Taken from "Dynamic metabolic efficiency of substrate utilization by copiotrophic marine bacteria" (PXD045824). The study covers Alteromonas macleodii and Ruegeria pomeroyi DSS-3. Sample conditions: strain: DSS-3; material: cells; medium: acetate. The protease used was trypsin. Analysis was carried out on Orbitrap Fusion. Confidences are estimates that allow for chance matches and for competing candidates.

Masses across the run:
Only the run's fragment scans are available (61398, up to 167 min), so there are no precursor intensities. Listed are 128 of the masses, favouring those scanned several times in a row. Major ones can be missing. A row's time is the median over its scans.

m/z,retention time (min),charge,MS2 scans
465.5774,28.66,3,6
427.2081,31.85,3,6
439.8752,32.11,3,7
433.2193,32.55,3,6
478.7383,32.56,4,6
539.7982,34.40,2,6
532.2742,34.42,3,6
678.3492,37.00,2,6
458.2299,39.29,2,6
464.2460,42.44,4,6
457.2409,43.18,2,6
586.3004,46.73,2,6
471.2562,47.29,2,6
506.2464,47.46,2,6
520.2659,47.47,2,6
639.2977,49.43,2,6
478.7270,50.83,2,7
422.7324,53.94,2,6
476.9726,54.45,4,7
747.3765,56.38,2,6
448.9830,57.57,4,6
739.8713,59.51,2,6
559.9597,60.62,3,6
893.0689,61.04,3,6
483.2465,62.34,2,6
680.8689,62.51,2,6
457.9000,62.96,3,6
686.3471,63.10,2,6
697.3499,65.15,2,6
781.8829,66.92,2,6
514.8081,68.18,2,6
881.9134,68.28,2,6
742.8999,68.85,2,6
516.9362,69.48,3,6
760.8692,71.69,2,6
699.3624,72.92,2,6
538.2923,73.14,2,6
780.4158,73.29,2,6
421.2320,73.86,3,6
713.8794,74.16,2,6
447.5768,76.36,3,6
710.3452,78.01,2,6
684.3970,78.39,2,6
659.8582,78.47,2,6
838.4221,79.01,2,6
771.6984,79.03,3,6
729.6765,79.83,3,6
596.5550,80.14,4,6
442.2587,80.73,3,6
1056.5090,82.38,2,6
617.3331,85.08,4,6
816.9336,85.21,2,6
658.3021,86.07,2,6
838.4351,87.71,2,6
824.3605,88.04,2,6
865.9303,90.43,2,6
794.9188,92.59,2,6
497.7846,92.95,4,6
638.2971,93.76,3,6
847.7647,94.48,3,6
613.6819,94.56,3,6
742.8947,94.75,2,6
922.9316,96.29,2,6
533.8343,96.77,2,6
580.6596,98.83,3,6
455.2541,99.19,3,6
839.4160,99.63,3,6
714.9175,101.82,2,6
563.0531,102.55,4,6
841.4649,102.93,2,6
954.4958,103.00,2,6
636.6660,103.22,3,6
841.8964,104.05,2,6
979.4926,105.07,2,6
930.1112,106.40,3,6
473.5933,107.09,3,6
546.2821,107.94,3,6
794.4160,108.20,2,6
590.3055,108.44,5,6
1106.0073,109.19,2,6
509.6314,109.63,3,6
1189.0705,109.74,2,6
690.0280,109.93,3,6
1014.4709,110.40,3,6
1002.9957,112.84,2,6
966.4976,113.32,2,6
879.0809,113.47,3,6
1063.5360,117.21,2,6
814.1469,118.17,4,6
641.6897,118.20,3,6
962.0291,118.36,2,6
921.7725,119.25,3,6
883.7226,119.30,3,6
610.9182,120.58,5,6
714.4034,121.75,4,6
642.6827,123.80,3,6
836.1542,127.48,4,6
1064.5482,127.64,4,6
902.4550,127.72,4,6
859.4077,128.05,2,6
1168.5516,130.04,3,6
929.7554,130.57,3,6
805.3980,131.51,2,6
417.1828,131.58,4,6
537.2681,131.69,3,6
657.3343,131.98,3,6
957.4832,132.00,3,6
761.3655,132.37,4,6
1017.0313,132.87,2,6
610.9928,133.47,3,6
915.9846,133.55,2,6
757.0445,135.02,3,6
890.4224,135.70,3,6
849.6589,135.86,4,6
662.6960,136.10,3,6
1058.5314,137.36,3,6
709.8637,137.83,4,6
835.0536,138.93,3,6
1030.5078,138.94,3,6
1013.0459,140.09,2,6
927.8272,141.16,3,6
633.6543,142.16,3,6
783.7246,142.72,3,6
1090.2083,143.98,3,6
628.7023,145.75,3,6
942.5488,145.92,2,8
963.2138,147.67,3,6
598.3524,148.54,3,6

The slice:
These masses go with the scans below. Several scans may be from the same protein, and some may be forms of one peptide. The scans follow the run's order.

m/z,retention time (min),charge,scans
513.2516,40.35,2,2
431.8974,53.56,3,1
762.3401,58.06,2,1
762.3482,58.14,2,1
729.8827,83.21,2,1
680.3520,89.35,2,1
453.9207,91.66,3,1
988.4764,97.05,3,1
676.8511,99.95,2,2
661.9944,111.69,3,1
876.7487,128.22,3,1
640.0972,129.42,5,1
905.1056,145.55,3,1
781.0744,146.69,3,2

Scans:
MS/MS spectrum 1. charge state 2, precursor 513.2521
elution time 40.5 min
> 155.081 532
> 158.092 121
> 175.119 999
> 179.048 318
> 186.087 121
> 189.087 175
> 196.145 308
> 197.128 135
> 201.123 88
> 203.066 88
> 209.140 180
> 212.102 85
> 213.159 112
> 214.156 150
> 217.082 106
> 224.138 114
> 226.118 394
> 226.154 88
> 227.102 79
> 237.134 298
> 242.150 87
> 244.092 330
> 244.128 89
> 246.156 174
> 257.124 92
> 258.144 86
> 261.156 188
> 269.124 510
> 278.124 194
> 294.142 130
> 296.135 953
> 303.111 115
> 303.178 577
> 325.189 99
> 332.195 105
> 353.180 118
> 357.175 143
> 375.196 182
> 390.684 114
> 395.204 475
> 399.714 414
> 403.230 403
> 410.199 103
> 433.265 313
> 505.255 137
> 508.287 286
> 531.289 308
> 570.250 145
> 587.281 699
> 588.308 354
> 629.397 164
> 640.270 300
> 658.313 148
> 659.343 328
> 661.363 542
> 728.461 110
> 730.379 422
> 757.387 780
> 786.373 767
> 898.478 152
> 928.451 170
Peak annotations: nothing assigned
Interpretation: no peptide assigned
Several fragments fit a peptide of similar m/z: SAHVILAANK [z=2] - y2 261.156, b3 296.135, y3 332.195, b4 395.204, y4 403.230, b5 508.287, y6 629.397

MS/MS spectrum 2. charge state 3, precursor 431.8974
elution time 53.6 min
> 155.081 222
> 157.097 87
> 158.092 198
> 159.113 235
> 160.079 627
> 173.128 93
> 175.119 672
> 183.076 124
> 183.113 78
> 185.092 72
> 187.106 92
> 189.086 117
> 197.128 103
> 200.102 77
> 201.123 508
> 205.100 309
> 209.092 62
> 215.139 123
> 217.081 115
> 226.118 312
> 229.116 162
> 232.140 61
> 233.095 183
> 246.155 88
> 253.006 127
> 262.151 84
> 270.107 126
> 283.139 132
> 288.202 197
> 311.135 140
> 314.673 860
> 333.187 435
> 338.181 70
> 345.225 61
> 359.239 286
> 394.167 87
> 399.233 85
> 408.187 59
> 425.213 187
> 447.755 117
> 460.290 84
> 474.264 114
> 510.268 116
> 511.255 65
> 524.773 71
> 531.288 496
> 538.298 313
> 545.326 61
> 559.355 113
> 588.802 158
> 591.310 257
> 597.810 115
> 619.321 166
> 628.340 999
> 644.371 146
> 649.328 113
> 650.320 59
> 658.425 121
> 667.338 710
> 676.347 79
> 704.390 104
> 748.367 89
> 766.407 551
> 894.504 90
Peak annotations:
667.338 y5
175.119 y1
766.407 y6
201.123 a2
538.298 y4
158.092 y1-NH3
425.213 y3
229.116 b2
588.802 y10-H2O++
447.755 y7++
510.268 b5-H2O
597.810 y10++
649.328 y5-H2O
894.504 y7
399.233 internal GNKV
524.773 y9-NH3++
338.181 y2
511.255 b5-NH3
408.187 y3-NH3
650.320 y5-NH3
Interpretation: VEGNKVELSYR (confidence 90%)
Apparently also in the isolation window: MTPGDLAR [z=2] - b2 233.095, y2 246.155, y3 359.239, y4 474.264, y5 531.288, y6 628.340

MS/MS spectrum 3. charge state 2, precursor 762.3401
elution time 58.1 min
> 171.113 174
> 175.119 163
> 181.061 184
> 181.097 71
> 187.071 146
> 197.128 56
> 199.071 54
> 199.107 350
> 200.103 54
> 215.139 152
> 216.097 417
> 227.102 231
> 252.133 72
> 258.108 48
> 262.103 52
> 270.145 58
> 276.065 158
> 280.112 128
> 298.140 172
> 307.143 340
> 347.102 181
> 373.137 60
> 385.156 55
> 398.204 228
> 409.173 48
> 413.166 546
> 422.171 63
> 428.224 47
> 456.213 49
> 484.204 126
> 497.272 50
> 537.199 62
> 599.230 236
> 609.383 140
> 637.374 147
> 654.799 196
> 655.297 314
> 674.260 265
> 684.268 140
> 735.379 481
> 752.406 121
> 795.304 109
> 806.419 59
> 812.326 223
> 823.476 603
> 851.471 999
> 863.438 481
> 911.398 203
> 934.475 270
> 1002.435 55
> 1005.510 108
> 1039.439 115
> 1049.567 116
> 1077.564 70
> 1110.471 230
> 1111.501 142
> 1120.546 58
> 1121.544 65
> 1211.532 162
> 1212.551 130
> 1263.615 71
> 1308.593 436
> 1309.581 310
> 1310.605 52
Peak annotations:
1308.593 y11
216.097 b2
307.143 y2
655.297 y11++ 13C
1110.471 y9
398.204 internal QPTA
812.326 y6
911.398 y7
654.799 y11++
1211.532 y10
684.268 y5
1039.439 y8
795.304 y6-NH3
252.133 internal PTA-H2O
422.171 y3
537.199 y4
270.145 internal PTA
199.071 b2-NH3
497.272 internal PTAQV
Interpretation: SQPTAQVQFDDC[Carbamidomethyl]K (confidence 99%)
Apparently also in the isolation window: EIC[Carbamidomethyl]DAAGAPTAGYAR [z=2] - y1 175.119, y7 735.379, y8 806.419, y9 863.438, y10 934.475, y11 1005.510, y12 1120.546

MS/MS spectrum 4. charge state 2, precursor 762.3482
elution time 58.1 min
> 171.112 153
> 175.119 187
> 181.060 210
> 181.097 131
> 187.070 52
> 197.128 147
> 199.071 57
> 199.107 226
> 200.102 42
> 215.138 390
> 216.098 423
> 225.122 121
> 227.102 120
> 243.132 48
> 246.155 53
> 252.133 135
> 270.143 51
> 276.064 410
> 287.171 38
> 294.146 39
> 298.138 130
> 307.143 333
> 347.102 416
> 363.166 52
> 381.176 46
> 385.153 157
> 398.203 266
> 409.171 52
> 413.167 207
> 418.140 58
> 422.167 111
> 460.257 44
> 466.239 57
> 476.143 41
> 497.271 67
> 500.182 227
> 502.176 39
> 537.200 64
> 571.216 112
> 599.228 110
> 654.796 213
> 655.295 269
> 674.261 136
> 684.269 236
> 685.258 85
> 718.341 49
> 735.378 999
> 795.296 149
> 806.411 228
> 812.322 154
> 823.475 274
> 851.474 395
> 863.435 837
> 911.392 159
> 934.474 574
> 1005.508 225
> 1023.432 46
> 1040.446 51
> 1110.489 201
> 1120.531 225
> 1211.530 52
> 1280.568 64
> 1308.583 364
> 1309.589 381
Same precursor as scan 3 and at about the same time. Shared peaks include scan 3's y4, y5, y6, y7, y9, y10, y11 and y11++.
Peak annotations:
216.098 b2
1309.589 y11 13C
1308.583 y11
307.143 y2
655.295 y11++ 13C
398.203 internal QPTA
684.269 y5
654.796 y11++
1110.489 y9
911.392 y7
812.322 y6
795.296 y6-NH3
252.133 internal PTA-H2O
422.167 y3
497.271 internal PTAQV
537.200 y4
199.071 b2-NH3
1211.530 y10
270.143 internal PTA
Interpretation: SQPTAQVQFDDC[Carbamidomethyl]K (confidence 90%)
Apparently also in the isolation window: EIC[Carbamidomethyl]DAAGAPTAGYAR [z=2] - y1 175.119, b2 243.132, y2 246.155, y4 466.239, y7 735.378, y8 806.411, y9 863.435, y10 934.474, y11 1005.508, y12 1120.531, y13 1280.568

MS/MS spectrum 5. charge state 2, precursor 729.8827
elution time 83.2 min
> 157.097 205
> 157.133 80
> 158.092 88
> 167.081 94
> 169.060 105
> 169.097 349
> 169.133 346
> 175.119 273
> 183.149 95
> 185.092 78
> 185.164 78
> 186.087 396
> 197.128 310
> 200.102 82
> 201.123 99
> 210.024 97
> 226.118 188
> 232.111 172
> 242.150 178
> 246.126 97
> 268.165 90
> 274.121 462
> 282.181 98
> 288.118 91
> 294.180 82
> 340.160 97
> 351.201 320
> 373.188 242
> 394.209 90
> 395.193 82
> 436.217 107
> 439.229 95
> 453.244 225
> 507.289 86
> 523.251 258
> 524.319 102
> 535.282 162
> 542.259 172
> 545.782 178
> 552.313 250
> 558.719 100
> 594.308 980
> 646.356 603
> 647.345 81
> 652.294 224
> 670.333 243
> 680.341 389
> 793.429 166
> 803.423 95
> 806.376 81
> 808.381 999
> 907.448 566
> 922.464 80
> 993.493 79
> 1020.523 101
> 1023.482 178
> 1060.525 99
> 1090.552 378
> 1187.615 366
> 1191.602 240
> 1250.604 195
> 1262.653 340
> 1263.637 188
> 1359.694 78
Peak annotations:
808.381 y8
907.448 y9
680.341 y14++
1090.552 b12-H2O
169.133 a2
351.201 y3
197.128 b2
523.251 y5
552.313 b6
1191.602 y12
453.244 internal PAGNL
652.294 y6
226.118 internal PAG
535.282 b6-NH3
524.319 a6
1020.523 y10
340.160 internal PAGN
439.229 b5
268.165 b3
294.180 y2
1359.694 y14
Interpretation: VPAGNLVGVEGDGFK (confidence 99%)

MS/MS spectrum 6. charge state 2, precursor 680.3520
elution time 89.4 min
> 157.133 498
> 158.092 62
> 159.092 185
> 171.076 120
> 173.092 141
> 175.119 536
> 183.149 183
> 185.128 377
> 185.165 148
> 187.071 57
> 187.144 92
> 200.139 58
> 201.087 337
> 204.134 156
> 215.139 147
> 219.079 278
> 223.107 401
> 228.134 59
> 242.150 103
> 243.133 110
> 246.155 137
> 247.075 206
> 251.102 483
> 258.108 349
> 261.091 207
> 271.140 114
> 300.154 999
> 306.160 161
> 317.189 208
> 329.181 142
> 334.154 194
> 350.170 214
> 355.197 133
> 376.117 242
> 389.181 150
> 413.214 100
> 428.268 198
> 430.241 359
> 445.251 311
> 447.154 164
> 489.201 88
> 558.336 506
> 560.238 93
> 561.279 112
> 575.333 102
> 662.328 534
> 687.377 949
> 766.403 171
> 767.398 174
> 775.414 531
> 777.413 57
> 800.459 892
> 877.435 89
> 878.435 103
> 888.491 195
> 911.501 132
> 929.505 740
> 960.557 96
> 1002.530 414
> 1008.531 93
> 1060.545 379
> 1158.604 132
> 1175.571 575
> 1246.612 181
Peak annotations:
300.154 b3
687.377 y6
800.459 y7
929.505 y8
1175.571 y10
175.119 y1
558.336 y5
157.133 a2
1060.545 y9
185.128 b2
445.251 y4
219.079 internal DM-CO
376.117 internal DME
317.189 y3
261.091 internal ME
247.075 internal DM
1246.612 y11
447.154 internal ADME
215.139 internal EI-CO
246.155 y2
911.501 y8-H2O
271.140 internal QAA
243.133 internal EI
242.150 internal LQ
560.238 b5
489.201 internal DMEI
158.092 y1-NH3
187.071 internal AD
Interpretation: LADMEIELQAAR (confidence 99%)

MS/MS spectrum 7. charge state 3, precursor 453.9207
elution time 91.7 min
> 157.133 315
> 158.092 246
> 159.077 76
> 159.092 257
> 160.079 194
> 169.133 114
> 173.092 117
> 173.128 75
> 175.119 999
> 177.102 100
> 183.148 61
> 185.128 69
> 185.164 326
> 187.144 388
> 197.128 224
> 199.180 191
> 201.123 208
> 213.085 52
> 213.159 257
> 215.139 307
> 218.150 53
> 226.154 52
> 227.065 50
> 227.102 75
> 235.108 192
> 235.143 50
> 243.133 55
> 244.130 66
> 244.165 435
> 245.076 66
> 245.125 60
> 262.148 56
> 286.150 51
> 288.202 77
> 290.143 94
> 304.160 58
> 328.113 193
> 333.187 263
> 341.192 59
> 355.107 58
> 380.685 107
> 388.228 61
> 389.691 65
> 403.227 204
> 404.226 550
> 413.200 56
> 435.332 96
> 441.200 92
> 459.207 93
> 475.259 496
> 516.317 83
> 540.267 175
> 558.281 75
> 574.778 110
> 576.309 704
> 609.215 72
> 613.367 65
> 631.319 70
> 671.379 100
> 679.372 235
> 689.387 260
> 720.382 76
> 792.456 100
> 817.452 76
Peak annotations:
175.119 y1
576.309 y6
404.226 y4
475.259 y5
187.144 internal TI-CO
185.164 a2
215.139 internal TI
333.187 y3
689.387 y7
213.159 b2
158.092 y1-NH3
197.128 internal TI-H2O
540.267 b5-H2O
173.092 internal TA
671.379 y7-H2O
459.207 internal LEDT
159.077 internal AS
558.281 b5
245.076 internal ED
244.130 internal TAA
245.125 y2-NH3
262.148 y2
243.133 internal LE
227.065 internal ED-H2O
Interpretation: VLEDTILTAAASR (confidence 99%)

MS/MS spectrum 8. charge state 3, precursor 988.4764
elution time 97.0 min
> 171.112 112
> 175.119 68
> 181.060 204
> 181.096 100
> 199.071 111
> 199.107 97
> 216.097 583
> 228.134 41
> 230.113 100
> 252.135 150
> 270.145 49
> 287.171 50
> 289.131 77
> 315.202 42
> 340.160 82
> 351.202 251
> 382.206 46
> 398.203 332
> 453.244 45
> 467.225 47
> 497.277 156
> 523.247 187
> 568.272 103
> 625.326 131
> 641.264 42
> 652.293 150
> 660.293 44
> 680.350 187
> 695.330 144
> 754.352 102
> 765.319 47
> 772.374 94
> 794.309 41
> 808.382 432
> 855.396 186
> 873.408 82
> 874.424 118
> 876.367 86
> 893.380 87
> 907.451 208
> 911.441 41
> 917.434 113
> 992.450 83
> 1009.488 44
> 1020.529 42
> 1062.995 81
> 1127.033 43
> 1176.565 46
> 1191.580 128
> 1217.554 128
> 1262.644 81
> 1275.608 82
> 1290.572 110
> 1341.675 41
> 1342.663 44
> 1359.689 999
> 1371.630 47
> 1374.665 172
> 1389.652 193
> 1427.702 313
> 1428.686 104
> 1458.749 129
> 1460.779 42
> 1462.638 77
Relative to scan 5, this peptide measures about 1504.66 Da heavier. Shared peaks include scan 5's y5, y6, y8, y9, y10, y12, y14 and y14++.
Peak annotations:
1359.689 y14
216.097 b2
808.382 y8
398.203 internal QPTA
351.202 y3
907.451 y9
680.350 y14++
523.247 y5
1374.665 y26++
252.135 internal PTA-H2O
652.293 y6
695.330 b7-NH3
625.326 internal PTAQVQ
1458.749 y15
1217.554 b11
1191.580 y12
171.112 internal PT-CO
199.071 b2-NH3
181.096 internal PT-H2O
199.107 internal PT
1275.608 y24++
340.160 internal PAGN
1262.644 y13
289.131 internal C[Carbamidomethyl]K
270.145 internal PTA
467.225 b5-H2O
453.244 internal PAGNL
1342.663 y14-NH3
1020.529 y10
1341.675 y14-H2O
228.134 internal QV
Interpretation: SQPTAQVQFDDC[Carbamidomethyl]KVPAGNLVGVEGDGFK (confidence 90%)

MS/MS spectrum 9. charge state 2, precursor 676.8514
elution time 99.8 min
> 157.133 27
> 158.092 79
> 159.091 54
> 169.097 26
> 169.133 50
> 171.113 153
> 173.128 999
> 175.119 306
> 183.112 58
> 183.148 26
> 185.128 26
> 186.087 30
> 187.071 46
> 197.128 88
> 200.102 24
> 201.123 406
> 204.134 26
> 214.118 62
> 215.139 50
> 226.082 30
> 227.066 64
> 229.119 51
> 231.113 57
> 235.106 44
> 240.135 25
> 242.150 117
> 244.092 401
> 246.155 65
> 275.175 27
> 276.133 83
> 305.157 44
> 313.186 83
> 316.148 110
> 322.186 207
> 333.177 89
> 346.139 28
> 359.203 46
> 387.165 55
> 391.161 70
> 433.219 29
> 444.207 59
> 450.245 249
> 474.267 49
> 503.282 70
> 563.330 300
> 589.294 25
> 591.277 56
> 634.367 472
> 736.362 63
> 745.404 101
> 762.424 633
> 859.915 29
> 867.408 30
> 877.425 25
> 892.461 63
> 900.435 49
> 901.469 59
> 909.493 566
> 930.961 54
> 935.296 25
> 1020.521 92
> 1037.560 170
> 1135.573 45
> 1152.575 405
Peak annotations:
173.128 a2
762.424 y6
909.493 y7
634.367 y5
201.123 b2
1152.575 y9
244.092 internal DQ
175.119 y1
563.330 y4
450.245 y3
322.186 y2
1037.560 y8
242.150 internal LQ
316.148 b3
745.404 y6-NH3
1020.521 y8-NH3
313.186 internal QAL
276.133 internal QF
158.092 y1-NH3
391.161 internal DQF
892.461 y7-NH3
444.207 b4
183.112 b2-H2O
591.277 b5
229.119 internal ID
305.157 y2-NH3
433.219 y3-NH3
157.133 internal AL-CO
185.128 internal AL
200.102 internal QA
Interpretation: SIDQFQALQFR (confidence 99%)

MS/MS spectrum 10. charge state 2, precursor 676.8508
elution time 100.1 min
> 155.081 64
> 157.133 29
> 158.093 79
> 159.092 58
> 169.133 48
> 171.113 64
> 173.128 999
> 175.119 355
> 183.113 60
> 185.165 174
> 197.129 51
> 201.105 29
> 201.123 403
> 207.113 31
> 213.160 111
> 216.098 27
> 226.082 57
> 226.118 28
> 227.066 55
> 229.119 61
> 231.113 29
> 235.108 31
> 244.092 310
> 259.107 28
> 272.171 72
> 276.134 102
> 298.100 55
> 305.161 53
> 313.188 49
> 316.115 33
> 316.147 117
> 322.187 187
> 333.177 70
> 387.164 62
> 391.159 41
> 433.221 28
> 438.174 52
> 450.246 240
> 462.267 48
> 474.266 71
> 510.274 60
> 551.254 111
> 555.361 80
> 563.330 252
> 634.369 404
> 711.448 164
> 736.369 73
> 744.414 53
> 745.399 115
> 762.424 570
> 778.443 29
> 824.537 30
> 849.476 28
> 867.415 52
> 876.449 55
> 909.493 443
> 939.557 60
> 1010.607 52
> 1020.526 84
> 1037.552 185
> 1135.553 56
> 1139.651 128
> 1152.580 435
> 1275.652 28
Same precursor as scan 9 and at about the same time. Shared peaks include scan 9's y2, y3, y4, y5, y6, y7, y8 and y9.
Peak annotations:
173.128 a2
762.424 y6
909.493 y7
1152.580 y9
634.369 y5
201.123 b2
175.119 y1
244.092 internal DQ
563.330 y4
450.246 y3
322.187 y2
1037.552 y8
316.147 b3
745.399 y6-NH3
276.134 internal QF
1020.526 y8-NH3
158.093 y1-NH3
229.119 internal ID
183.113 b2-H2O
1135.553 y9-NH3
305.161 y2-NH3
313.188 internal QAL
391.159 internal DQF
433.221 y3-NH3
216.098 internal DQ-CO
Interpretation: SIDQFQALQFR (confidence 99%)
Apparently also in the isolation window: HADNLLTVYANVDGIEVNKGDTVSR [z=4] - b4 438.174, y4 462.267, b5 551.254, y8 876.449

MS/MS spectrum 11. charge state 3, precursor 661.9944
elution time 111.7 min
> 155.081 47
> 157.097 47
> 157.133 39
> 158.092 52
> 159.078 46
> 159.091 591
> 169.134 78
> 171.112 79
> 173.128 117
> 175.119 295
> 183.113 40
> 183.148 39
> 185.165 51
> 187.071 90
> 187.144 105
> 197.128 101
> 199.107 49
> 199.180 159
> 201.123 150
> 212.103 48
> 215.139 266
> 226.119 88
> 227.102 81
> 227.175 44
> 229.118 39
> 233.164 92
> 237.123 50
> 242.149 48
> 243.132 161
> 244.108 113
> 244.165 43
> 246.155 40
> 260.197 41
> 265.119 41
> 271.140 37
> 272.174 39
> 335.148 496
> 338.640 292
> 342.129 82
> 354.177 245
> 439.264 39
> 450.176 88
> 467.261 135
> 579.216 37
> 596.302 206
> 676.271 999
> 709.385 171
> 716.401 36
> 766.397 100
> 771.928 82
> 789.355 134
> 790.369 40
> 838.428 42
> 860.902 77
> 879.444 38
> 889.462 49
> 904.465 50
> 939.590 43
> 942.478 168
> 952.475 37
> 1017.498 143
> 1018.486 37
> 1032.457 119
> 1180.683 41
Peak annotations: nothing assigned
Interpretation: no peptide assigned
Several fragments fit a peptide of similar m/z: LEPGAQIEIGWLPEDC[Carbamidomethyl]R [z=3] - y1 175.119, b2 243.132, y2 335.148, y3 450.176, y4 579.216, b6 596.302, y5 676.271, b7 709.385, y6 789.355, b8 838.428, y8 1032.457

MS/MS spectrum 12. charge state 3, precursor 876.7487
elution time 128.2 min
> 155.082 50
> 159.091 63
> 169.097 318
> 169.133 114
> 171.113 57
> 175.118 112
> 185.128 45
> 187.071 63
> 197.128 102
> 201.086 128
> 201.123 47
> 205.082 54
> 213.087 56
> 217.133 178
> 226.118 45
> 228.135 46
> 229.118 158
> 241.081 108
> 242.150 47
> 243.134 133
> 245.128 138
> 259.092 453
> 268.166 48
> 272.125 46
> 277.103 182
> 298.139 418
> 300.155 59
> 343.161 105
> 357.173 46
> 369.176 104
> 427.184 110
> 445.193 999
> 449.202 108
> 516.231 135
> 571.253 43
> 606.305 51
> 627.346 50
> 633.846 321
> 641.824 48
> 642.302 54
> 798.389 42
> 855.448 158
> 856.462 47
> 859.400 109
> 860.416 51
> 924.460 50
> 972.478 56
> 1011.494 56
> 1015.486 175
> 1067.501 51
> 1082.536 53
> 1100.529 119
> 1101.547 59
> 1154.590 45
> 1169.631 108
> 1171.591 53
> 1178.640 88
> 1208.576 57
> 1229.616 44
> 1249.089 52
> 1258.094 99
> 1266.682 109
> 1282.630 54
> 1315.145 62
Peak annotations: nothing assigned
Interpretation: unknown

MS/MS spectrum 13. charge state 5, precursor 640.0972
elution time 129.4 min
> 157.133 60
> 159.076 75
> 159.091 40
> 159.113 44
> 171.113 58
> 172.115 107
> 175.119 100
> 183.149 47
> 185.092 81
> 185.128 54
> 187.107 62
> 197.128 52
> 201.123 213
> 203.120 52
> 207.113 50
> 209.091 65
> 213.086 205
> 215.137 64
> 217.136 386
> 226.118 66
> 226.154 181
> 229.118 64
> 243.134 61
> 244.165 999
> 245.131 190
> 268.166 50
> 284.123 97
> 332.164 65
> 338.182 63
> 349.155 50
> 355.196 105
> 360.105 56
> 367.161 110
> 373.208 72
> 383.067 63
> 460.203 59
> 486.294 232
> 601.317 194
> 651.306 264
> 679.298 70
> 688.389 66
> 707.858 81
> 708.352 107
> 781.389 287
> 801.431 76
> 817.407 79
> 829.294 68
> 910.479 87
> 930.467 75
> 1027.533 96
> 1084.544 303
Peak annotations: nothing assigned
Interpretation: unidentified

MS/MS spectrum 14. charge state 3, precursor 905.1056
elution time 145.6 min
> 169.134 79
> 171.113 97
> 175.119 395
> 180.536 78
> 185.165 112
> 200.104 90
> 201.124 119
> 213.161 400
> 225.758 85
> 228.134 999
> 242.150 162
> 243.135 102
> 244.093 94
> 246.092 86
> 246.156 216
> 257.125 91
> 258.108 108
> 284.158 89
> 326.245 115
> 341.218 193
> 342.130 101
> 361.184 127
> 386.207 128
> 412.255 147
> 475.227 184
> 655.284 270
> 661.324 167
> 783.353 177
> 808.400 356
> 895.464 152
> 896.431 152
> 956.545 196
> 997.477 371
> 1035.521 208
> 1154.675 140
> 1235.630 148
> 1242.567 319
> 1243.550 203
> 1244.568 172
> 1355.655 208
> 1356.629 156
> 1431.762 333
Peak annotations:
228.134 b2
175.119 y1
997.477 y8
1242.567 y10
655.284 y5
1355.655 y11
341.218 b3
783.353 y6
242.150 internal LQ
896.431 y7
412.255 b4
361.184 y3
201.124 internal SL
171.113 internal LG
200.104 internal AQ
246.092 internal NM
Interpretation: LNIASC[Carbamidomethyl]SLGAAQTALNMTLQYMGER (confidence 90%)

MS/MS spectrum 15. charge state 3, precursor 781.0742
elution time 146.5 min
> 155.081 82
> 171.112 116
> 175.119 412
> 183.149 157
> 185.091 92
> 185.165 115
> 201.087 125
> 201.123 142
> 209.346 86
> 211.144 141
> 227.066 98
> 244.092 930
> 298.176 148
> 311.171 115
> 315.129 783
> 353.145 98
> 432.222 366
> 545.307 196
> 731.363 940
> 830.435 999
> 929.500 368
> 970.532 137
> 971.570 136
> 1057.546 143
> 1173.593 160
Peak annotations:
830.435 y8
731.363 y7
244.092 b2
315.129 b3
175.119 y1
929.500 y9
432.222 y4
545.307 y5
183.149 internal PL-CO
298.176 internal ISP
1057.546 y10
201.123 internal IS
211.144 internal PL
201.087 internal AE
171.112 internal LG
227.066 b2-NH3
185.091 internal SP
Interpretation: DQAISMISPLIDQVVGELGAER (confidence 90%)

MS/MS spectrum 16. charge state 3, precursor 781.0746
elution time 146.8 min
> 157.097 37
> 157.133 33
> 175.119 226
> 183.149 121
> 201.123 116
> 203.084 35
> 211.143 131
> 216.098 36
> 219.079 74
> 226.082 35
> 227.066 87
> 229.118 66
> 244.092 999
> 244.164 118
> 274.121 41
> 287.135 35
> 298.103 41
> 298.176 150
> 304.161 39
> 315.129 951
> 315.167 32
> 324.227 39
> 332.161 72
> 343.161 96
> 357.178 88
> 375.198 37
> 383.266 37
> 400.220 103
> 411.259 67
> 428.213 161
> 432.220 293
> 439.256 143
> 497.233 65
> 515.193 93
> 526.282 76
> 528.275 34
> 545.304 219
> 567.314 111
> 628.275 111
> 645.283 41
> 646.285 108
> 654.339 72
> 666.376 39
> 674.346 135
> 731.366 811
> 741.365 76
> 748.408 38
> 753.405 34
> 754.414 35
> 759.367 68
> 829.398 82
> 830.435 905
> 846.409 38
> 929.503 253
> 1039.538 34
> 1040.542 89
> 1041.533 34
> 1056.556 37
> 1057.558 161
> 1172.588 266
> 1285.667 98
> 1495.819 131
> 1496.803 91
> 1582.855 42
Same precursor as scan 15 and at about the same time. Shared peaks include scan 15's b3, y1, y4, y5, y7, y8, y9 and y10.
Peak annotations:
244.092 b2
315.129 b3
830.435 y8
731.366 y7
432.220 y4
1172.588 y11
929.503 y9
175.119 y1
545.304 y5
1057.558 y10
428.213 b4
298.176 internal ISP
439.256 internal PLID
674.346 y6
1495.819 y14
211.143 internal PL
183.149 internal PL-CO
201.123 internal IS
628.275 b6-H2O
567.314 internal PLIDQ
646.285 b6
400.220 a4
1285.667 y12
343.161 internal DQV
1040.542 y10-NH3
357.178 y7-H2O++
227.066 b2-NH3
741.365 b7-H2O
219.079 internal SM
332.161 internal ISM
759.367 b7
411.259 internal ISPL
229.118 internal ID
497.233 b5-H2O
1582.855 y15
298.103 b3-NH3
304.161 y2
324.227 internal PLI
846.409 b8
748.408 y14++
375.198 y3
157.097 internal VG
216.098 a2
226.082 b2-H2O
287.135 a3
528.275 y5-NH3
Interpretation: DQAISMISPLIDQVVGELGAER (confidence 99%)

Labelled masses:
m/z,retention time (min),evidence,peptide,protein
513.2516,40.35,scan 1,unknown,-
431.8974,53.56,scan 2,VEGNKVELSYR,-
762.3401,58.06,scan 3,SQPTAQVQFDDC[Carbamidomethyl]K,Acyl-CoA dehydrogenase (Q5LRB8)
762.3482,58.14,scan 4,SQPTAQVQFDDC[Carbamidomethyl]K,Acyl-CoA dehydrogenase (Q5LRB8)
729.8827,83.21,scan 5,VPAGNLVGVEGDGFK,Acyl-CoA dehydrogenase (Q5LRB8)
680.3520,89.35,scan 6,LADMEIELQAAR,Acyl-CoA dehydrogenase (Q5LRB8)
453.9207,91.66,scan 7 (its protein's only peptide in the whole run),VLEDTILTAAASR,Glycerol-3-phosphate acyltransferase (Q5LXF7) (rests on one peptide)
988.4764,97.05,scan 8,SQPTAQVQFDDC[Carbamidomethyl]KVPAGNLVGVEGDGFK,Acyl-CoA dehydrogenase (Q5LRB8)
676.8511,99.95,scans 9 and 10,SIDQFQALQFR,Acyl-CoA dehydrogenase (Q5LRB8)
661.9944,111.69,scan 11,unknown,-
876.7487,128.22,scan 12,unknown,-
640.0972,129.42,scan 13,unknown,-
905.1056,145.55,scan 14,LNIASC[Carbamidomethyl]SLGAAQTALNMTLQYMGER,Acyl-CoA dehydrogenase (Q5LRB8)
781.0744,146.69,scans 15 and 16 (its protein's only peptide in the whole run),DQAISMISPLIDQVVGELGAER,"Transcriptional regulator, putative (Q5LWM5) (rests on one peptide)"

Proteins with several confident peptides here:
- Scans 3, 4, 5, 6, 8, 9, 10 and 14: 6 peptides of Acyl-CoA dehydrogenase (SPO2211, Q5LRB8). These scans cover residues 204-231, 242-266 and 272-294 of its 380 residues.